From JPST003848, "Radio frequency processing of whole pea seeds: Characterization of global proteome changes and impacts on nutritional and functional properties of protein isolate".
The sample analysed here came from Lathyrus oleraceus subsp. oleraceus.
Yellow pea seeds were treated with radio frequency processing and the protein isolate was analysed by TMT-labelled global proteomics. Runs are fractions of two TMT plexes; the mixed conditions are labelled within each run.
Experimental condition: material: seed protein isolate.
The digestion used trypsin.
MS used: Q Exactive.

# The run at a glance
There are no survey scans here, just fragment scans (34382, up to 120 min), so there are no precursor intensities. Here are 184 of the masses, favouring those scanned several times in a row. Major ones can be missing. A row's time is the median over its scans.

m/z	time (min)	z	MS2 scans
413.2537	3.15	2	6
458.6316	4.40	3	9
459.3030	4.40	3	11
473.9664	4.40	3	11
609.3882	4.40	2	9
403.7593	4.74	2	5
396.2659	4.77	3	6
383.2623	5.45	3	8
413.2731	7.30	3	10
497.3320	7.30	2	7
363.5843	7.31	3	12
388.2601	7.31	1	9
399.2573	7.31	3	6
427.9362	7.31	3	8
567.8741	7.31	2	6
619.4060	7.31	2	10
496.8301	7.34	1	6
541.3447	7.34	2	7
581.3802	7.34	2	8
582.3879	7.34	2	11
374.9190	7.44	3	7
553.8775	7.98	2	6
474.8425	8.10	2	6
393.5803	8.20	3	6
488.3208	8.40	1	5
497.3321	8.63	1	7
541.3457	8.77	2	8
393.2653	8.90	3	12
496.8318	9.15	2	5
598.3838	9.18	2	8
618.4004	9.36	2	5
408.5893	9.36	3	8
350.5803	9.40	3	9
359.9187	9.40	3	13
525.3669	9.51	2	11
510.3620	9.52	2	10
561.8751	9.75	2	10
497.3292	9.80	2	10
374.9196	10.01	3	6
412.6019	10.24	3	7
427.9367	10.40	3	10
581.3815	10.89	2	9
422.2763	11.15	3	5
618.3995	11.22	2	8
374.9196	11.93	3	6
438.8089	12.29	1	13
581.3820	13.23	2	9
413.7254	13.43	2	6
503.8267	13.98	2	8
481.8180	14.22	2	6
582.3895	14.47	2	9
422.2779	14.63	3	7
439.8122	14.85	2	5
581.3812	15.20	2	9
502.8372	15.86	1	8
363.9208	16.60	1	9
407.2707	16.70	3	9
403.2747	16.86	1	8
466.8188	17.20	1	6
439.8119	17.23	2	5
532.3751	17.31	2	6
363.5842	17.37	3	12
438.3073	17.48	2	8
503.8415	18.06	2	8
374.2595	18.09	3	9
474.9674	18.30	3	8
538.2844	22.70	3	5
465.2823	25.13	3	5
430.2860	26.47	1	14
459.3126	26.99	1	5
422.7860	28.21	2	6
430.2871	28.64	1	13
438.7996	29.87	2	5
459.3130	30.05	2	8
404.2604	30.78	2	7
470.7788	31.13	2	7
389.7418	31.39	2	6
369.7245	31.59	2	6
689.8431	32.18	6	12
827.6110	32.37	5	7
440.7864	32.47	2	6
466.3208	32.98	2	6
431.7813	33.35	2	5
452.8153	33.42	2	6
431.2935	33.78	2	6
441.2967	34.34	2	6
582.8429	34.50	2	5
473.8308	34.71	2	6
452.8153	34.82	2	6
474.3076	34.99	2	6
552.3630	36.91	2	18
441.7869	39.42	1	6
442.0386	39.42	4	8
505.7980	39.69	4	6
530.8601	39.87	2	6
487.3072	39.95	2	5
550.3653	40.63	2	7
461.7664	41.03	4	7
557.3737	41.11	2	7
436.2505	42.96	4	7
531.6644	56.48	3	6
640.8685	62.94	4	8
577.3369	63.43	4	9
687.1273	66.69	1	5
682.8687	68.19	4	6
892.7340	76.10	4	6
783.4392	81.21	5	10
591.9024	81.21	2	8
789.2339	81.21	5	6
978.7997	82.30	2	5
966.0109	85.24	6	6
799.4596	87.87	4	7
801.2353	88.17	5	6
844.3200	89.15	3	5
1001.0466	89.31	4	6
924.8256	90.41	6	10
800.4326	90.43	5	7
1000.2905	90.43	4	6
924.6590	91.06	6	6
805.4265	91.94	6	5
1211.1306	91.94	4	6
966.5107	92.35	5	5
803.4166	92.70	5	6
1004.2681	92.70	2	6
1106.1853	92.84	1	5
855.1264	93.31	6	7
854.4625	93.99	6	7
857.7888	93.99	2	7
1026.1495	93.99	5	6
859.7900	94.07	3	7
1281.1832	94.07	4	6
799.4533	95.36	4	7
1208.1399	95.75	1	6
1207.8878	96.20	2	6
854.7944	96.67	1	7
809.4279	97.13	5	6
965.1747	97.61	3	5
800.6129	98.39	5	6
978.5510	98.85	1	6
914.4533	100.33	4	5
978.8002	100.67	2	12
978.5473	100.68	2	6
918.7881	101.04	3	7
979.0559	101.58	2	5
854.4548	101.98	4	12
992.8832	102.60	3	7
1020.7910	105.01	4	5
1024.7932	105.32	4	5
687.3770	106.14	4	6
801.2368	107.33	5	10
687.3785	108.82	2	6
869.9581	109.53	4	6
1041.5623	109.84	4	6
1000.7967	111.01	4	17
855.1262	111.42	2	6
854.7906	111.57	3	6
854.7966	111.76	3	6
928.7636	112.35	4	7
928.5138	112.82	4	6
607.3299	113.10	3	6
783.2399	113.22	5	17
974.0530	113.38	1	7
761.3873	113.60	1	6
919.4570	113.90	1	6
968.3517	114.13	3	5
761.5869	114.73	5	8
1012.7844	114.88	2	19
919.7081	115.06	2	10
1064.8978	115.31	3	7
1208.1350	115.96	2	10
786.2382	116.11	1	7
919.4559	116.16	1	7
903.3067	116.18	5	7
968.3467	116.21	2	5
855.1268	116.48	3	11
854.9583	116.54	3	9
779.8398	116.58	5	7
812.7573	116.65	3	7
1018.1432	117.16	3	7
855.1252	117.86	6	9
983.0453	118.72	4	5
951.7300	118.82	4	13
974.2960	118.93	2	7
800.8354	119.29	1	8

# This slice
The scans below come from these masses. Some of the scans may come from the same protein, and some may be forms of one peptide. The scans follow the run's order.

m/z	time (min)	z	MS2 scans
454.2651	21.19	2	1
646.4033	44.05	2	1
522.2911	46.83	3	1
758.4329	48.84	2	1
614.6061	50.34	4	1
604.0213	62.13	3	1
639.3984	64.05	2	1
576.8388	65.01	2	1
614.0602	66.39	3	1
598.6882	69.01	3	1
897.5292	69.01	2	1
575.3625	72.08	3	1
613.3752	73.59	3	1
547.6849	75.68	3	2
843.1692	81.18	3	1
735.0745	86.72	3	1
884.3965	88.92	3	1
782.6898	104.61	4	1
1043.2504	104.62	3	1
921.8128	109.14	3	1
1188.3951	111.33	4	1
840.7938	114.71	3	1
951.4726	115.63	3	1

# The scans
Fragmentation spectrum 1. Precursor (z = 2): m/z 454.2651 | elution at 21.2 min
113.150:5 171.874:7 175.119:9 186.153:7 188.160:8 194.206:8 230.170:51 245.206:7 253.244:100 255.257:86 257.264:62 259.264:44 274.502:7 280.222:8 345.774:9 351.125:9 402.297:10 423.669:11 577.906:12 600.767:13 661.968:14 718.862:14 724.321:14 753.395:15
Likeliest peptide: unknown

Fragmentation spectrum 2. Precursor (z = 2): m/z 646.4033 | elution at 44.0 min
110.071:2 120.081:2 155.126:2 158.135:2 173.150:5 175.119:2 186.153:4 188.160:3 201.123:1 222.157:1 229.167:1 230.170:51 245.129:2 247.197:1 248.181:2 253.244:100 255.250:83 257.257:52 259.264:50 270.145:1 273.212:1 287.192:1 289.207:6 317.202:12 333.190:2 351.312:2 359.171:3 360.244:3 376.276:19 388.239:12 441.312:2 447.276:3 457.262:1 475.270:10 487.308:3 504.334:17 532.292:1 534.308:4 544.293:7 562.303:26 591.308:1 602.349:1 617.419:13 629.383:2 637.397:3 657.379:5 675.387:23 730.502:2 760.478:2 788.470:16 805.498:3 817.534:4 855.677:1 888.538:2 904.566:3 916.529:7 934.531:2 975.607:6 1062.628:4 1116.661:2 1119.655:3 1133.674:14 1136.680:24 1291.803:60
Likeliest peptide: (+229.16)-SASSLLQK(+229.16)
Est. probability: 0.99
Other possibilities: none in contention
Ion assignments: 376.276 is y1; 504.334 is y2; 617.419 is y3; 730.502 is y4; 817.534 is y5; 904.566 is y6; 975.607 is y7; 317.202 is b1; 388.239 is b2; 475.270 is b3; 562.303 is b4; 675.387 is b5; 788.470 is b6; 916.529 is b7; 487.308 is y2-NH3; 457.262 is b3-H2O; 544.293 is b4-H2O; 657.379 is b5-H2O; 289.207 is a1; 360.244 is a2; 447.276 is a3; 534.308 is a4; 760.478 is a6; 888.538 is a7; 637.397 is precursor-H2O^2; 1291.803 is precursor; 230.170 is tag ion

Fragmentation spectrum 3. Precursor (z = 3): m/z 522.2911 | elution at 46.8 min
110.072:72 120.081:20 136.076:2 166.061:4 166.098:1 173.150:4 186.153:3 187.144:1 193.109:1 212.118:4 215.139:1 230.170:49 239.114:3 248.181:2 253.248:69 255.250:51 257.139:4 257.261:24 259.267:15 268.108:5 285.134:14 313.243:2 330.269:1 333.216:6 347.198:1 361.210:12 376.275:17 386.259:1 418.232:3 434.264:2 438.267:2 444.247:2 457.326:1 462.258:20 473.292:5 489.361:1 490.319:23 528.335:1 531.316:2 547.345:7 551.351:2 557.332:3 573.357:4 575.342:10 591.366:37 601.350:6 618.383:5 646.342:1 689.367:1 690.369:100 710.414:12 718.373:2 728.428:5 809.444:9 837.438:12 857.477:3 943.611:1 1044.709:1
Likeliest peptide: (+229.16)-MTLDFHTNK(+229.16)
Est. probability: 0.99
Other possibilities: none in contention
Ion assignments: 376.275 is y1; 490.319 is y2; 591.366 is y3; 728.428 is y4; 361.210 is b1; 462.258 is b2; 575.342 is b3; 690.369 is b4; 837.438 is b5; 473.292 is y2-NH3; 573.357 is y3-H2O; 710.414 is y4-H2O; 857.477 is y5-H2O; 444.247 is b2-H2O; 557.332 is b3-H2O; 333.216 is a1; 434.264 is a2; 547.345 is a3; 809.444 is a5; 187.144 is TL-CO internal; 215.139 is TL internal; 239.114 is HT internal; 257.139 is FH-CO internal; 285.134 is FH internal; 110.072 is imm H; 120.081 is imm F; 230.170 is tag ion

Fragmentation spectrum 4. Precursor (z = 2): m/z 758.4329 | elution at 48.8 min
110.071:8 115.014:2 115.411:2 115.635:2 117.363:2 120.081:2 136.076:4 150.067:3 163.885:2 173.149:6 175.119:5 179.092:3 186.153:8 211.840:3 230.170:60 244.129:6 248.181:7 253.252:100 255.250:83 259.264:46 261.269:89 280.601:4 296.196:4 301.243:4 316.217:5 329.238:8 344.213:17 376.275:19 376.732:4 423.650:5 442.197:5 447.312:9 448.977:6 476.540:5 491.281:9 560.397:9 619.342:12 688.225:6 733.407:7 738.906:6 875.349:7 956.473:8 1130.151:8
Likeliest peptide: (+229.16)-NFQSYSLAK(+229.16)
Est. probability: 0.98
Other possibilities: none in contention
Ion assignments: 376.275 is y1; 447.312 is y2; 560.397 is y3; 344.213 is b1; 491.281 is b2; 619.342 is b3; 956.473 is b6; 316.217 is a1; 120.081 is imm F; 136.076 is imm Y; 230.170 is tag ion

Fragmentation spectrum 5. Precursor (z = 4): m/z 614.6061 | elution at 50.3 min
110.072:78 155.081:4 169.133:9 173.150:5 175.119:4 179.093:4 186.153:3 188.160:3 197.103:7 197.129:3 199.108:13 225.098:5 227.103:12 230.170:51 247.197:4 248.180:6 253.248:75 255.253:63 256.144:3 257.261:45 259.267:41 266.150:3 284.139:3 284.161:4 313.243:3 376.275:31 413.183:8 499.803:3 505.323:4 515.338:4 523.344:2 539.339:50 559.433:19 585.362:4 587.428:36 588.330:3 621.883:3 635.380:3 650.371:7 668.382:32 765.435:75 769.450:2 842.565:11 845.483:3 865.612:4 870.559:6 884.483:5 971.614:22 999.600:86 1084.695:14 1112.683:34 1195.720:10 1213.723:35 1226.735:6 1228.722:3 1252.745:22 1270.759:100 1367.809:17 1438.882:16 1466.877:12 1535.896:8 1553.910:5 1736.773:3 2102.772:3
Likeliest peptide: (+229.16)-K(+229.16)PWEITGPVSHPEYK(+229.16)
Est. probability: 0.99
Other possibilities: none in contention
Ion assignments: 376.275 is y1; 539.339 is y2; 668.382 is y3; 765.435 is y4; 587.428 is b1; 870.559 is b3; 999.600 is b4; 1112.683 is b5; 1270.759 is b7; 1367.809 is b8; 1466.877 is b9; 1553.910 is b10; 650.371 is y3-H2O; 884.483 is y5-H2O; 1195.720 is b6-H2O; 1252.745 is b7-H2O; 1535.896 is b10-H2O; 559.433 is a1; 842.565 is a3; 971.614 is a4; 1084.695 is a5; 1438.882 is a9; 155.081 is GP internal; 169.133 is PV-CO internal; 197.103 is SH-CO internal; 197.129 is PV internal; 199.108 is PE-CO internal; 225.098 is SH internal; 227.103 is PE internal; 256.144 is PW-CO internal; 266.150 is PVS-H2O internal; 284.139 is PW internal; 284.161 is PVS internal; 413.183 is PWE internal; 110.072 is imm H; 230.170 is tag ion

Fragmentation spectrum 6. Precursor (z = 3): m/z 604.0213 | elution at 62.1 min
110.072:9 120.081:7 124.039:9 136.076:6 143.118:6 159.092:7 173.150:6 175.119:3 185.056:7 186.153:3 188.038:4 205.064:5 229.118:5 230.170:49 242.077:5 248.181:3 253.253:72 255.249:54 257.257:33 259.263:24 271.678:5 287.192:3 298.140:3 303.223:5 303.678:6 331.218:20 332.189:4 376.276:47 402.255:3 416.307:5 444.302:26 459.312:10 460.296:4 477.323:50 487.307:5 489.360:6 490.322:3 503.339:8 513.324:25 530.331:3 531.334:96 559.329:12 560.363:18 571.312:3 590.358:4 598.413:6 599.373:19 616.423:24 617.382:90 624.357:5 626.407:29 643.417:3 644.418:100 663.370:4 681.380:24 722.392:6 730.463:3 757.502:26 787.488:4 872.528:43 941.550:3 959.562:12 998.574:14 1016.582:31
Likeliest peptide: (+229.16)-TLSIIDSGIGM(+15.99)TK(+229.16)
Est. probability: 0.99
Other possibilities: none in contention
Ion assignments: 376.276 is y1; 477.323 is y2; 624.357 is y3; 681.380 is y4; 331.218 is b1; 444.302 is b2; 531.334 is b3; 644.418 is b4; 757.502 is b5; 872.528 is b6; 959.562 is b7; 1016.582 is b8; 459.312 is y2-H2O; 460.296 is y2-NH3; 560.363 is y3-CH4SO; 303.678 is y3-H2O^2; 617.382 is y4-CH4SO; 663.370 is y4-H2O; 332.189 is y4-H2O^2; 730.463 is y5-CH4SO; 787.488 is y6-CH4SO; 513.324 is b3-H2O; 626.407 is b4-H2O; 941.550 is b7-H2O; 998.574 is b8-H2O; 303.223 is a1; 416.307 is a2; 503.339 is a3; 616.423 is a4; 205.064 is GM(+15.99) internal; 229.118 is ID internal; 230.170 is tag ion

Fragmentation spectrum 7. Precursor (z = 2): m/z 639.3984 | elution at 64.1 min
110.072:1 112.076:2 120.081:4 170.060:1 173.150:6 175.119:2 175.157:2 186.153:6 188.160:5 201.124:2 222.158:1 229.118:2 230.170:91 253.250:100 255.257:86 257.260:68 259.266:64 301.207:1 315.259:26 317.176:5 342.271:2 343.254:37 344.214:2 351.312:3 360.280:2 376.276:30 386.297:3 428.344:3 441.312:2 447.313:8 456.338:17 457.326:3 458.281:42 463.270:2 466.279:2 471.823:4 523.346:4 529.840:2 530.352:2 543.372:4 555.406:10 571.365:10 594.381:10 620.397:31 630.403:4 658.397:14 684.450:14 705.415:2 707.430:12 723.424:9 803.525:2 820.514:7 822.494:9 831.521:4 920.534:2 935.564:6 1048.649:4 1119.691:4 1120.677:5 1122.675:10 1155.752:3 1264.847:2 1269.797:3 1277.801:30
Likeliest peptide: (+229.16)-IDLSPFK(+229.16)
Est. probability: 0.99
Other possibilities: none in contention
Ion assignments: 376.276 is y1; 523.346 is y2; 620.397 is y3; 707.430 is y4; 820.514 is y5; 343.254 is b1; 458.281 is b2; 571.365 is b3; 658.397 is b4; 315.259 is a1; 543.372 is a3; 630.403 is a4; 120.081 is imm F; 230.170 is tag ion
Probable co-eluting peptide: (+229.16)-LIVEFAK(+229.16) (2+, m/z 639.42): 447.313 is y2; 456.338 is b2; 555.406 is b3; 594.381 is y3; 684.450 is b4; 723.424 is y4; 822.494 is y5; 831.521 is b5

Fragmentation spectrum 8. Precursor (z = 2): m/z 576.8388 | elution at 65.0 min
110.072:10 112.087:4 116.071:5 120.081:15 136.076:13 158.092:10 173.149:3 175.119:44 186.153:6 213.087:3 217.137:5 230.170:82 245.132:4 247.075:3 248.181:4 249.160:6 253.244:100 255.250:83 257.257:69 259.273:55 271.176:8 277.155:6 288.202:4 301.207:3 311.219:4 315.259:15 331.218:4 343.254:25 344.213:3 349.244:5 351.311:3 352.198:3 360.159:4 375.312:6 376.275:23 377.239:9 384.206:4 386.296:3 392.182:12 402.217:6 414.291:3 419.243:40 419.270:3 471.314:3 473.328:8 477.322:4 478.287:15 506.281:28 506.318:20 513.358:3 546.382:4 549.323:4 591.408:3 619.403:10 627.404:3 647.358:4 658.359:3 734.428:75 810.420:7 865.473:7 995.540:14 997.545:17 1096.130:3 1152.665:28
Likeliest peptide: (+229.16)-LYLDMLR
Est. probability: 0.99
Other possibilities: none in contention
Ion assignments: 175.119 is y1; 288.202 is y2; 419.243 is y3; 647.358 is y5; 810.420 is y6; 343.254 is b1; 506.318 is b2; 619.403 is b3; 734.428 is b4; 865.473 is b5; 158.092 is y1-NH3; 271.176 is y2-NH3; 402.217 is y3-NH3; 315.259 is a1; 591.408 is a3; 1152.665 is precursor; 360.159 is LDM internal; 392.182 is YLD internal; 112.087 is imm R-NH3; 136.076 is imm Y; 230.170 is tag ion

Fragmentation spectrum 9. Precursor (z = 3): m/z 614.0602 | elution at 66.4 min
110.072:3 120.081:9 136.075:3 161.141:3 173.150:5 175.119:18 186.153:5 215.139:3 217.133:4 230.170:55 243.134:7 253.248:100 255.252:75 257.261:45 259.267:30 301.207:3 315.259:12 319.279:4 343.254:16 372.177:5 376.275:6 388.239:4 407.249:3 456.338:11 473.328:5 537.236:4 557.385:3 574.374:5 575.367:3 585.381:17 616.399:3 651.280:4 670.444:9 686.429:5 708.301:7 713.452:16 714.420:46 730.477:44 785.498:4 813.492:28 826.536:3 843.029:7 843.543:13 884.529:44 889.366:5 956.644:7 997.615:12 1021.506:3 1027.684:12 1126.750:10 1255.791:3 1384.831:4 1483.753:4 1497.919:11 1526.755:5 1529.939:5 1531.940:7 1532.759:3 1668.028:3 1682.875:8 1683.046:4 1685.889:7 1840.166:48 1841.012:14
Likeliest peptide: (+229.16)-ILEEVALIPTK(+229.16)R
Est. probability: 0.99
Other possibilities: none in contention
Ion assignments: 175.119 is y1; 730.477 is y4; 956.644 is y6; 1027.684 is y7; 1126.750 is y8; 1255.791 is y9; 1384.831 is y10; 1497.919 is y11; 343.254 is b1; 456.338 is b2; 585.381 is b3; 714.420 is b4; 813.492 is b5; 884.529 is b6; 997.615 is b7; 616.399 is y3-NH3; 713.452 is y4-NH3; 826.536 is y5-NH3; 315.259 is a1; 557.385 is a3; 686.429 is a4; 785.498 is a5; 1840.166 is precursor; 372.177 is LEE internal; 230.170 is tag ion

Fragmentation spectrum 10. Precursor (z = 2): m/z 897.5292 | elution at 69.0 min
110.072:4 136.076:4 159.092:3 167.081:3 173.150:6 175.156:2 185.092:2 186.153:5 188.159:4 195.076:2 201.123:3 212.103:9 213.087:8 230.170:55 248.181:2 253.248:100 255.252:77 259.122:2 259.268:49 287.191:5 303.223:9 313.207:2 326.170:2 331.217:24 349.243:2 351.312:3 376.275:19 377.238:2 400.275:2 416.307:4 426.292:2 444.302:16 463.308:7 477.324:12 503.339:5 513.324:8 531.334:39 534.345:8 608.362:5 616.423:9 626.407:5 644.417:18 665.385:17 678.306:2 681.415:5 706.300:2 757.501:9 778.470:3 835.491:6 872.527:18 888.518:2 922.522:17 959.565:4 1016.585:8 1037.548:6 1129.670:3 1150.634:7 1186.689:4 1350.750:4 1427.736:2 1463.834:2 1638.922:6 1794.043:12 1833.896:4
Compared with scan 6, the neutral mass is about 16.00 Da lighter. Recurring here: that scan's b3, b4, b5, b6, b7, b8, y1 and y2. Moved by the same mass: scan 6's y3 to 608.362, y4 to 665.385.
Likeliest peptide: (+229.16)-TLSIIDSGIGMTK(+229.16)
Est. probability: 0.99
Other possibilities: none in contention
Ion assignments: 376.275 is y1; 477.324 is y2; 608.362 is y3; 665.385 is y4; 778.470 is y5; 835.491 is y6; 922.522 is y7; 1037.548 is y8; 1150.634 is y9; 1350.750 is y11; 1463.834 is y12; 331.217 is b1; 444.302 is b2; 531.334 is b3; 644.417 is b4; 757.501 is b5; 872.527 is b6; 959.565 is b7; 1016.585 is b8; 1129.670 is b9; 1186.689 is b10; 426.292 is b2-H2O; 513.324 is b3-H2O; 626.407 is b4-H2O; 303.223 is a1; 416.307 is a2; 503.339 is a3; 616.423 is a4; 888.518 is precursor-H2O^2; 1794.043 is precursor; 230.170 is tag ion

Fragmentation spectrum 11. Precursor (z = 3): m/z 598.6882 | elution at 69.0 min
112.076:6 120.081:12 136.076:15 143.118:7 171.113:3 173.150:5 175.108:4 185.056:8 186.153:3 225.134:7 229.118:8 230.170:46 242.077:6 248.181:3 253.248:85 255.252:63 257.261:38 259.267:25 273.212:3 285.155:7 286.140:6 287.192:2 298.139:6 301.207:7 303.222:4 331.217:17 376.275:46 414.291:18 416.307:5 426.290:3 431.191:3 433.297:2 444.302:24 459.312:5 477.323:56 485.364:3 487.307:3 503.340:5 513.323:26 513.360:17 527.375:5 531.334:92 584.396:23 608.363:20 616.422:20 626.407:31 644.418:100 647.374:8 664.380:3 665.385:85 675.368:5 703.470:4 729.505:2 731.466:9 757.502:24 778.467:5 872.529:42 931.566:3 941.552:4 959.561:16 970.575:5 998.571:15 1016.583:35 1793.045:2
Same neutral mass as scan 10, in a different charge state and at about the same time. Shared peaks include that scan's b6, b7, b8, y1, y2, y3, y4 and y5.
Likeliest peptide: (+229.16)-TLSIIDSGIGMTK(+229.16)
Est. probability: 0.99
Other possibilities: none in contention
Ion assignments: 376.275 is y1; 477.323 is y2; 608.363 is y3; 665.385 is y4; 778.467 is y5; 331.217 is b1; 444.302 is b2; 531.334 is b3; 644.418 is b4; 757.502 is b5; 872.529 is b6; 959.561 is b7; 1016.583 is b8; 459.312 is y2-H2O; 647.374 is y4-H2O; 426.290 is b2-H2O; 513.323 is b3-H2O; 626.407 is b4-H2O; 941.552 is b7-H2O; 998.571 is b8-H2O; 303.222 is a1; 416.307 is a2; 503.340 is a3; 616.422 is a4; 729.505 is a5; 931.566 is a7; 143.118 is GI-CO internal; 171.113 is GI internal; 229.118 is ID internal; 230.170 is tag ion

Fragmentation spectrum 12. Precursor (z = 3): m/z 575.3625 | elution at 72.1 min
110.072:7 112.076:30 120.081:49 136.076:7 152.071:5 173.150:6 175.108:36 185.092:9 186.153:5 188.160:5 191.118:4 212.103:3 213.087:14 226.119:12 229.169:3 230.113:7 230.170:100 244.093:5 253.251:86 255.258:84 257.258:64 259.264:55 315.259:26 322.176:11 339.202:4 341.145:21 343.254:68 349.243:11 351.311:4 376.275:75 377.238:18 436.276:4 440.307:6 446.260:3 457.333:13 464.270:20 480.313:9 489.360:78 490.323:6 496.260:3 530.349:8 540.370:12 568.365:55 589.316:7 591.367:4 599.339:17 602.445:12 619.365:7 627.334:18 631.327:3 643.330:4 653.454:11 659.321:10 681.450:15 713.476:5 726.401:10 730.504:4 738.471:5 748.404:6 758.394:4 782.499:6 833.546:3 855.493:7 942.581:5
Likeliest peptide: (+229.16)-LPQLTPDQILK(+229.16)
Est. probability: 0.99
Other possibilities: none in contention
Ion assignments: 376.275 is y1; 489.360 is y2; 602.445 is y3; 730.504 is y4; 942.581 is y6; 343.254 is b1; 440.307 is b2; 568.365 is b3; 681.450 is b4; 782.499 is b5; 713.476 is y4-NH3; 315.259 is a1; 540.370 is a3; 653.454 is a4; 339.202 is PQL internal; 341.145 is PDQ internal; 230.170 is tag ion

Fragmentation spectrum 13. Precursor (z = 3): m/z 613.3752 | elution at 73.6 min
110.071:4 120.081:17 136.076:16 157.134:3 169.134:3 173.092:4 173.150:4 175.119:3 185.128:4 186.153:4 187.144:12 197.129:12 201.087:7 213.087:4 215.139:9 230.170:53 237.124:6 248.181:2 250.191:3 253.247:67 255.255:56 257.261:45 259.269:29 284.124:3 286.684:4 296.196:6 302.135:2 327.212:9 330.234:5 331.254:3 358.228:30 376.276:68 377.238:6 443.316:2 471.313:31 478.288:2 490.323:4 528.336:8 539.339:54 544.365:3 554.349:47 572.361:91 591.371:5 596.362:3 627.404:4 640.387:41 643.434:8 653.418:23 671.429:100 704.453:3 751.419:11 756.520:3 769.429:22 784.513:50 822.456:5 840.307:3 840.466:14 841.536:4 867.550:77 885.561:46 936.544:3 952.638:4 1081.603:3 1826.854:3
Likeliest peptide: (+229.16)-QLTVLTLAETYK(+229.16)
Est. probability: 0.99
Other possibilities: none in contention
Ion assignments: 376.276 is y1; 539.339 is y2; 640.387 is y3; 769.429 is y4; 840.466 is y5; 358.228 is b1; 471.313 is b2; 572.361 is b3; 671.429 is b4; 784.513 is b5; 885.561 is b6; 751.419 is y4-H2O; 822.456 is y5-H2O; 554.349 is b3-H2O; 653.418 is b4-H2O; 867.550 is b6-H2O; 330.234 is a1; 443.316 is a2; 544.365 is a3; 643.434 is a4; 756.520 is a5; 157.134 is LA-CO internal; 173.092 is AE-CO internal; 185.128 is LA internal; 187.144 is LT-CO internal; 197.129 is LT-H2O internal; 201.087 is AE internal; 215.139 is LT internal; 284.124 is AET-H2O internal; 302.135 is AET internal; 136.076 is imm Y; 230.170 is tag ion

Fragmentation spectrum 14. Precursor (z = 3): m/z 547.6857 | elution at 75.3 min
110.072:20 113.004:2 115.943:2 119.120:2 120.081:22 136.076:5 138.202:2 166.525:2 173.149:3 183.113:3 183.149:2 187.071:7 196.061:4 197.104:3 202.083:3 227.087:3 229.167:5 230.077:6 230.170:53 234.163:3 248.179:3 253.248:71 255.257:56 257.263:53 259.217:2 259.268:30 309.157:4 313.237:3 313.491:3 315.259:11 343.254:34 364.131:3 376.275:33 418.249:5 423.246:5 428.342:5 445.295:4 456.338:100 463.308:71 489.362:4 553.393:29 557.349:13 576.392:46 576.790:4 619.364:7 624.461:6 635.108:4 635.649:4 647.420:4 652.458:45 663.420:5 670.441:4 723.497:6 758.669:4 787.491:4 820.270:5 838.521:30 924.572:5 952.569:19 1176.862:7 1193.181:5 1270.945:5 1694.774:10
Likeliest peptide: (+229.16)-ILPVADNLLSK(+229.16)
Est. probability: 0.99
Other possibilities: none in contention
Ion assignments: 376.275 is y1; 463.308 is y2; 576.392 is y3; 343.254 is b1; 456.338 is b2; 553.393 is b3; 652.458 is b4; 723.497 is b5; 838.521 is b6; 952.569 is b7; 445.295 is y2-H2O; 315.259 is a1; 428.342 is a2; 624.461 is a4; 924.572 is a7; 187.071 is AD internal; 202.083 is DN-CO internal; 230.077 is DN internal; 230.170 is tag ion

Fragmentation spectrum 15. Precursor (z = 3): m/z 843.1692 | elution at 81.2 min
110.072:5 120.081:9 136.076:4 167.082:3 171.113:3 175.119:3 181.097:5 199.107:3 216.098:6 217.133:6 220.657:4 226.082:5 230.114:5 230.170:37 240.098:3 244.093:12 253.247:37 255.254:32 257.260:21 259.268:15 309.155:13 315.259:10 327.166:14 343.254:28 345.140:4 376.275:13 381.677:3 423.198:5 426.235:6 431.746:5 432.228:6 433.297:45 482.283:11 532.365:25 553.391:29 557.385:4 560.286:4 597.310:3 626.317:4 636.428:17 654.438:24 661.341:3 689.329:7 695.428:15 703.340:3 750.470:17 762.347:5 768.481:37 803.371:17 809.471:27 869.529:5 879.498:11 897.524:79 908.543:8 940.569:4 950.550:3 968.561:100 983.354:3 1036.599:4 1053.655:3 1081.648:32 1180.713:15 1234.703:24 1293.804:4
Likeliest peptide: (+229.16)-LPLTNEAIVIPTQVNYVGK(+229.16)
Est. probability: 0.99
Other possibilities: none in contention
Ion assignments: 376.275 is y1; 433.297 is y2; 532.365 is y3; 695.428 is y4; 809.471 is y5; 908.543 is y6; 1036.599 is y7; 1234.703 is y9; 343.254 is b1; 553.391 is b3; 654.438 is b4; 768.481 is b5; 897.524 is b6; 968.561 is b7; 1081.648 is b8; 1180.713 is b9; 1293.804 is b10; 636.428 is b4-H2O; 750.470 is b5-H2O; 950.550 is b7-H2O; 315.259 is a1; 869.529 is a6; 940.569 is a7; 1053.655 is a8; 171.113 is PT-CO internal; 181.097 is PT-H2O internal; 199.107 is PT internal; 216.098 is TN internal; 226.082 is NE-H2O internal; 230.114 is TQ internal; 244.093 is NE internal; 309.155 is PTQ-H2O internal; 327.166 is PTQ internal; 345.140 is TNE internal; 426.235 is PLTN internal; 626.317 is PLTNEA internal; 703.340 is PTQVNY internal; 136.076 is imm Y; 230.170 is tag ion

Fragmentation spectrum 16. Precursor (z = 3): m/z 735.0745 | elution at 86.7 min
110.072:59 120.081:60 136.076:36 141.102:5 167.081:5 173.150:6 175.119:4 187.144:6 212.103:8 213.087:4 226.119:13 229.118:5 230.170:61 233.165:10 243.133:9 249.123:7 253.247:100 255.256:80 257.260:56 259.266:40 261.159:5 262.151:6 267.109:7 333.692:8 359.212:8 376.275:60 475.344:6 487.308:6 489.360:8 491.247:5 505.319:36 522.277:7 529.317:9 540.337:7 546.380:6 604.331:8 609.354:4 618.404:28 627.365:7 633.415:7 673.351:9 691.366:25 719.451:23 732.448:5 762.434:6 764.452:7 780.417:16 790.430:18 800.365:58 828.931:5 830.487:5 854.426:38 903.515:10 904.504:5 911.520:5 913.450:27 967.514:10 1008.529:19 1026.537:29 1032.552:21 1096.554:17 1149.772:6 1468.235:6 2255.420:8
Likeliest peptide: (+229.16)-M(+15.99)GGLSYLEFLQTLEK(+229.16)
Est. probability: 0.99
Other possibilities: none in contention
Ion assignments: 376.275 is y1; 505.319 is y2; 618.404 is y3; 719.451 is y4; 491.247 is b3; 604.331 is b4; 691.366 is b5; 854.426 is b6; 967.514 is b7; 1096.554 is b8; 487.308 is y2-H2O; 830.487 is y5-NH3; 540.337 is b4-CH4SO; 627.365 is b5-CH4SO; 673.351 is b5-H2O; 790.430 is b6-CH4SO; 903.515 is b7-CH4SO; 1032.552 is b8-CH4SO; 120.081 is imm F; 136.076 is imm Y; 230.170 is tag ion
Probable co-eluting peptide: (+229.16)-EYYDLLHEFMSAVK(+229.16) (3+, m/z 735.06): 475.344 is y2; 522.277 is b2; 546.380 is y3; 633.415 is y4; 764.452 is y5; 800.365 is b4; 911.520 is y6; 913.450 is b5; 1026.537 is b6

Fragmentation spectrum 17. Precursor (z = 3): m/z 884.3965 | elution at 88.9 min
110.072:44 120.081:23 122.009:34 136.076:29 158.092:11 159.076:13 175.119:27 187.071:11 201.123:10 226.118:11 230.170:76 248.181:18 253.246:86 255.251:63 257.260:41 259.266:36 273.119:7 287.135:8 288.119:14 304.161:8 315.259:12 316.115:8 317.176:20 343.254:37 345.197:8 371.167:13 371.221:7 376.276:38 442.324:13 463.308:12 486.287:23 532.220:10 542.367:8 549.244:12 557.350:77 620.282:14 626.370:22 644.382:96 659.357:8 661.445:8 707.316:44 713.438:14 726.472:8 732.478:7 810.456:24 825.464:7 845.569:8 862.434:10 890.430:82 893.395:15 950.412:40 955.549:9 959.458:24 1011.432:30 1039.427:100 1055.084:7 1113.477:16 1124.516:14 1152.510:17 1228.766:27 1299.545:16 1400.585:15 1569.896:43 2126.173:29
Likeliest peptide: [+229.1629]-IVDSPC[+45.9877]C[+45.9877]LVTGEYGWSANMER
Est. probability: 0.90
Other possibilities: none in contention
Ion assignments: 175.119 is y1; 304.161 is y2; 549.244 is y4; 620.282 is y5; 707.316 is y6; 893.395 is y7; 950.412 is y8; 1113.477 is y9; 1299.545 is y11; 1400.585 is y12; 343.254 is b1; 442.324 is b2; 557.350 is b3; 644.382 is b4; 890.430 is b6; 1039.427 is b7; 1152.510 is b8; 158.092 is y1-NH3; 287.135 is y2-NH3; 532.220 is y4-NH3; 626.370 is b4-H2O; 315.259 is a1; 862.434 is a6; 1011.432 is a7; 1124.516 is a8; 159.076 is TG internal; 187.071 is GE internal; 201.123 is VT internal; 273.119 is SAN internal; 288.119 is TGE internal; 136.076 is imm Y; 230.170 is tag ion

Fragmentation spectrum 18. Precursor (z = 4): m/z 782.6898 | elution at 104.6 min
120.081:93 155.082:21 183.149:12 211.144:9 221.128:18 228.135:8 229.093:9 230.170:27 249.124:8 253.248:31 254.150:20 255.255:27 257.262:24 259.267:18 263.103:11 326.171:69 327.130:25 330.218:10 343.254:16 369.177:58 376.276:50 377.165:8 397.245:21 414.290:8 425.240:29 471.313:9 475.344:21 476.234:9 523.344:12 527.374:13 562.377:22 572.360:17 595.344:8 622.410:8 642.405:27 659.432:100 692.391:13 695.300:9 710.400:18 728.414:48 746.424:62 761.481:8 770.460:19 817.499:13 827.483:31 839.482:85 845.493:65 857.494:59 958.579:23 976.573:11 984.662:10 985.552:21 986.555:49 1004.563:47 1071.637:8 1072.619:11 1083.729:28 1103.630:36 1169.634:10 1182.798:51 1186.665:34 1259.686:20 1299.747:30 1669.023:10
Likeliest peptide: (+229.16)-LLADQSFVSSILASLPGVDPNDPSVK(+229.16)
Est. probability: 0.90
Other possibilities: none in contention
Ion assignments: 376.276 is y1; 475.344 is y2; 562.377 is y3; 659.432 is y4; 330.218 is y4^2; 985.552 is y7; 343.254 is b1; 527.374 is b3; 642.405 is b4; 770.460 is b5; 857.494 is b6; 1004.563 is b7; 1103.630 is b8; 839.482 is b6-H2O; 986.555 is b7-H2O; 1259.686 is b10-H2O; 976.573 is a7; 155.082 is PG internal; 183.149 is LP-CO internal; 211.144 is LP internal; 254.150 is PGV internal; 327.130 is DPN internal; 369.177 is PGVD internal; 120.081 is imm F; 230.170 is tag ion

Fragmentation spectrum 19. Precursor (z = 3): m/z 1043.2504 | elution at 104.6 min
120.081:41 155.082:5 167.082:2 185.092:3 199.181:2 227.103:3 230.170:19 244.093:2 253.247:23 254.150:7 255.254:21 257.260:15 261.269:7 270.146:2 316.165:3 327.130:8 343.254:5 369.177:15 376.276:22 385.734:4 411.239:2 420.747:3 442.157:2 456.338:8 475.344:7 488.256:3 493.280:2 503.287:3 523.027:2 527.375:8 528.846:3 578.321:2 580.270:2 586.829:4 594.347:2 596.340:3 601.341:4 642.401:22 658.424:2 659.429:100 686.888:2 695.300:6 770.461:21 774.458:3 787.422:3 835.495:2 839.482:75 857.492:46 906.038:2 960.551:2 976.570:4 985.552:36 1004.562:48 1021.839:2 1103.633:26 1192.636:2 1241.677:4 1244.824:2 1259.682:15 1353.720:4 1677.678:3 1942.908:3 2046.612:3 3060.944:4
Same neutral mass as scan 18, in a different charge state and at about the same time. Shared peaks include scan 18's b5, b6, b7, b8, y1, y2, y4 and y7.
Likeliest peptide: (+229.16)-LLADQSFVSSILASLPGVDPNDPSVK(+229.16)
Est. probability: 0.99
Other possibilities: none in contention
Ion assignments: 376.276 is y1; 475.344 is y2; 659.429 is y4; 774.458 is y5; 985.552 is y7; 493.280 is y7^2; 1353.720 is y11; 343.254 is b1; 456.338 is b2; 527.375 is b3; 642.401 is b4; 770.461 is b5; 857.492 is b6; 1004.562 is b7; 1103.633 is b8; 839.482 is b6-H2O; 1259.682 is b10-H2O; 976.570 is a7; 155.082 is PG internal; 167.082 is PS-H2O internal; 185.092 is PS internal; 244.093 is DQ internal; 254.150 is PGV internal; 327.130 is DPN internal; 369.177 is PGVD internal; 442.157 is DPND internal; 580.270 is PGVDPN internal; 120.081 is imm F; 230.170 is tag ion

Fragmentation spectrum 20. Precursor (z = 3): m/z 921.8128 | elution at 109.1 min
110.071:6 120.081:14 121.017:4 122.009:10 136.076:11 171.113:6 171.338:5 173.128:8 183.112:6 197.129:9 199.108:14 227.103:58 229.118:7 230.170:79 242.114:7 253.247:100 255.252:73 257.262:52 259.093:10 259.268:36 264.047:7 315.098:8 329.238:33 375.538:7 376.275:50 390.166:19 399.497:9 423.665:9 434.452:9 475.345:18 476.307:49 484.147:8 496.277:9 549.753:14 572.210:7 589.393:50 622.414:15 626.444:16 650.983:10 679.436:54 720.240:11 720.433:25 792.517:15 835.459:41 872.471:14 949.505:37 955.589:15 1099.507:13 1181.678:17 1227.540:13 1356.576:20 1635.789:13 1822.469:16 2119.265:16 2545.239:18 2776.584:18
Likeliest peptide: [+229.1629]-VFIMDNC[+45.9877]EELIPEYLGFVK[+229.1629]
Est. probability: 0.90
Other possibilities: none in contention
Ion assignments: 376.275 is y1; 475.345 is y2; 622.414 is y3; 679.436 is y4; 792.517 is y5; 955.589 is y6; 1181.678 is y8; 329.238 is b1; 476.307 is b2; 589.393 is b3; 720.433 is b4; 835.459 is b5; 949.505 is b6; 1227.540 is b8; 1356.576 is b9; 390.166 is PEY internal; 120.081 is imm F; 136.076 is imm Y; 230.170 is tag ion

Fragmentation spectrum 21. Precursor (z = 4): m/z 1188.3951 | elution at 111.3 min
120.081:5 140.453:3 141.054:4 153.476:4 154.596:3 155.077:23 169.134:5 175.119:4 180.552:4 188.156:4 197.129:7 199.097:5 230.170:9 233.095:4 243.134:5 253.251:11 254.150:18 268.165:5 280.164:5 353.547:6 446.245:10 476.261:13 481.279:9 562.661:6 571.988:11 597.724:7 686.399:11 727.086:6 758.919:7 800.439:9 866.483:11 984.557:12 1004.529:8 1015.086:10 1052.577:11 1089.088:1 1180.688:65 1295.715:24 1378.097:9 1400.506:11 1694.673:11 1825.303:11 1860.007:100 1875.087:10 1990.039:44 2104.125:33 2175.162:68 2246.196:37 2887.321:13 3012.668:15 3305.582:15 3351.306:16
Likeliest peptide: (+229.16)-TDQIEVDK(+229.16)ETLEMLAALGMSEIPGVVQVDPVAVQPIPFGR
Est. probability: 0.90
Other possibilities: none in contention
Ion assignments: 175.119 is y1; 476.261 is y4; 686.399 is y6; 984.557 is y9; 1180.688 is y11; 1295.715 is y12; 446.245 is b2; 758.919 is b9^2; 1860.007 is b12; 2104.125 is b14; 1052.577 is b14^2; 2175.162 is b15; 2246.196 is b16; 800.439 is b10-H2O^2; 169.134 is PV-CO internal; 197.129 is PV internal; 243.134 is IE internal; 254.150 is PGV internal; 268.165 is IPG internal; 481.279 is PGVVQ internal; 120.081 is imm F; 230.170 is tag ion

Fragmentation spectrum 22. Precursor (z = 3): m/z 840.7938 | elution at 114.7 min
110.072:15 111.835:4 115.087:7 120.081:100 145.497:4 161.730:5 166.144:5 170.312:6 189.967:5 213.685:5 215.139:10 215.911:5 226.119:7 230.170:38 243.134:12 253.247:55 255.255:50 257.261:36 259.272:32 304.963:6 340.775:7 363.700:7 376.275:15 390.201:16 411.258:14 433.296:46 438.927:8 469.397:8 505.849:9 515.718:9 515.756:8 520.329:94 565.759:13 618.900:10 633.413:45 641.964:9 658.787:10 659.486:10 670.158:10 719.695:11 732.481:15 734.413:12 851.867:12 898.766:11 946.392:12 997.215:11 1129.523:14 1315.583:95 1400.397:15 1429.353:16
Likeliest peptide: no confident match

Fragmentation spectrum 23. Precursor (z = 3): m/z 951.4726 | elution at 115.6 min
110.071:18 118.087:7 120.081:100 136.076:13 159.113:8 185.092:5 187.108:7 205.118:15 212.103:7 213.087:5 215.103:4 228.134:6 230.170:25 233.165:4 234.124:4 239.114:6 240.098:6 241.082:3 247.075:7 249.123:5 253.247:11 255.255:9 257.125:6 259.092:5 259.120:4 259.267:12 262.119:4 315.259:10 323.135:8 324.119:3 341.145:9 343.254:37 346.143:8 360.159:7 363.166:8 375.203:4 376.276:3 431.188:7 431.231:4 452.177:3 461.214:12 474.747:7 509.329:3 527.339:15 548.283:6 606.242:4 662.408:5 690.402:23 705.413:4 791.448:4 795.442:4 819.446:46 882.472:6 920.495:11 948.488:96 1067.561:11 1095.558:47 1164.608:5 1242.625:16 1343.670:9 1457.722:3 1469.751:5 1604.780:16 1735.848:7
Likeliest peptide: (+229.16)-LPSYEEFFTNFLMDVVQQTESV
Est. probability: 0.99
Other possibilities: none in contention
Ion assignments: 118.087 is y1; 205.118 is y2; 343.254 is b1; 527.339 is b3; 690.402 is b4; 819.446 is b5; 948.488 is b6; 1095.558 is b7; 1242.625 is b8; 1343.670 is b9; 1457.722 is b10; 1604.780 is b11; 187.108 is y2-H2O; 509.329 is b3-H2O; 315.259 is a1; 662.408 is a4; 791.448 is a5; 920.495 is a6; 1067.561 is a7; 185.092 is PS internal; 215.103 is DV internal; 228.134 is VQ internal; 234.124 is NF-CO internal; 241.082 is EE-H2O internal; 247.075 is MD internal; 249.123 is FT internal; 257.125 is QQ internal; 259.092 is EE internal; 262.119 is NF internal; 346.143 is MDV internal; 360.159 is LMD internal; 363.166 is FTN internal; 375.203 is NFL internal; 606.242 is PSYEE internal; 120.081 is imm F; 136.076 is imm Y; 230.170 is tag ion
Probable co-eluting peptide: (+229.16)-IGFSATTGAEYAAHEVLSWSFHSELSGTSSSK(+229.16) (4+, m/z 951.48): 376.276 is y1; 705.413 is b5; 795.442 is y6; 882.472 is y7; 1164.608 is b10; 1469.751 is b13; 1735.848 is b15

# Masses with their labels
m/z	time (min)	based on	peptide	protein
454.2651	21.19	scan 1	no label	-
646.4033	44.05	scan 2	(+229.16)-SASSLLQK(+229.16)	Uncharacterized protein (A0A9D4XBU1)
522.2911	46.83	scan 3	(+229.16)-MTLDFHTNK(+229.16)	40S ribosomal protein S17 (A0A9D4YMK1)
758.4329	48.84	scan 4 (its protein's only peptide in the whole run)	(+229.16)-NFQSYSLAK(+229.16)	FAX1 (rests on one peptide)
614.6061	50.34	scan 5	(+229.16)-K(+229.16)PWEITGPVSHPEYK(+229.16)	Uncharacterized protein (A0A9D4XBU1)
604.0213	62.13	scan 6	(+229.16)-TLSIIDSGIGM(+15.99)TK(+229.16)	Heat shock protein 83 (A0A9D4Y1D3)
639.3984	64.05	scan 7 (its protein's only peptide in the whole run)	(+229.16)-IDLSPFK(+229.16)	Plastid lipid-associated protein/fibrillin conserved domain-containing protein (A0A9D5BNP7) (rests on one peptide)
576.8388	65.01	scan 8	(+229.16)-LYLDMLR	COP9 signalosome complex subunit 7 (A0A9D4XY34)
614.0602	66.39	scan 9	(+229.16)-ILEEVALIPTK(+229.16)R	40S ribosomal protein S17 (A0A9D4YMK1)
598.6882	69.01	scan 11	(+229.16)-TLSIIDSGIGMTK(+229.16)	Heat shock protein 83 (A0A9D4Y1D3)
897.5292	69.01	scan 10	(+229.16)-TLSIIDSGIGMTK(+229.16)	Heat shock protein 83 (A0A9D4Y1D3)
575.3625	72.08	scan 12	(+229.16)-LPQLTPDQILK(+229.16)	COP9 signalosome complex subunit 7 (A0A9D4XY34)
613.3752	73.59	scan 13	(+229.16)-QLTVLTLAETYK(+229.16)	COP9 signalosome complex subunit 7 (A0A9D4XY34)
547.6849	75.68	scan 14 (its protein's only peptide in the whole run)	(+229.16)-ILPVADNLLSK(+229.16)	Methyltransferase small domain-containing protein (A0A9D4VY06) (rests on one peptide)
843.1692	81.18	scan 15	(+229.16)-LPLTNEAIVIPTQVNYVGK(+229.16)	Peptidase M16C associated domain-containing protein (A0A9D4XR61)
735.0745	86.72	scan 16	(+229.16)-M(+15.99)GGLSYLEFLQTLEK(+229.16)	Peptidase M16C associated domain-containing protein (A0A9D4XR61)
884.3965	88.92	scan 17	[+229.1629]-IVDSPC[+45.9877]C[+45.9877]LVTGEYGWSANMER	Heat shock protein 83 (A0A9D4Y1D3)
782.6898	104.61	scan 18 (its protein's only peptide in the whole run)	(+229.16)-LLADQSFVSSILASLPGVDPNDPSVK(+229.16)	26S proteasome non-ATPase regulatory subunit 4 homolog (A0A9D5AU64) (rests on one peptide)
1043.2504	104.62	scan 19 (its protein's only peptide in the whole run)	(+229.16)-LLADQSFVSSILASLPGVDPNDPSVK(+229.16)	26S proteasome non-ATPase regulatory subunit 4 homolog (A0A9D5AU64) (rests on one peptide)
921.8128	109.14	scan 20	[+229.1629]-VFIMDNC[+45.9877]EELIPEYLGFVK[+229.1629]	Heat shock protein 83 (A0A9D4Y1D3)
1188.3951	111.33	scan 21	(+229.16)-TDQIEVDK(+229.16)ETLEMLAALGMSEIPGVVQVDPVAVQPIPFGR	40S ribosomal protein S17 (A0A9D4YMK1)
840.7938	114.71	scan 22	no label	-
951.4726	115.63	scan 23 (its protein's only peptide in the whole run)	(+229.16)-LPSYEEFFTNFLMDVVQQTESV	inositol-1,3,4-trisphosphate 5/6-kinase (A0A9D4XB81) (rests on one peptide)

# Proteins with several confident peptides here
- Scans 2 and 5: 2 peptides of Uncharacterized protein (KIW84_041558, A0A9D4XBU1). These scans cover residues 4-11 and 18-32 of its 126 residues.
- Scans 3, 9 and 21: 3 peptides of 40S ribosomal protein S17 (KIW84_010967, A0A9D4YMK1). These scans cover residues 24-32, 34-45 and 93-132 of its 314 residues.
- Scans 6, 10, 11, 17 and 20: 3 peptides of Heat shock protein 83 (KIW84_033455, A0A9D4Y1D3). These scans cover residues 75-87, 338-356 and 563-583 of its 698 residues.
- Scans 8, 12 and 13: 3 peptides of COP9 signalosome complex subunit 7 (KIW84_033278, A0A9D4XY34). These scans cover residues 62-68, 85-95 and 98-109 of its 264 residues.
- Scans 15 and 16: 2 peptides of Peptidase M16C associated domain-containing protein (KIW84_046508, A0A9D4XR61). These scans cover residues 787-801 and 868-886 of its 1065 residues.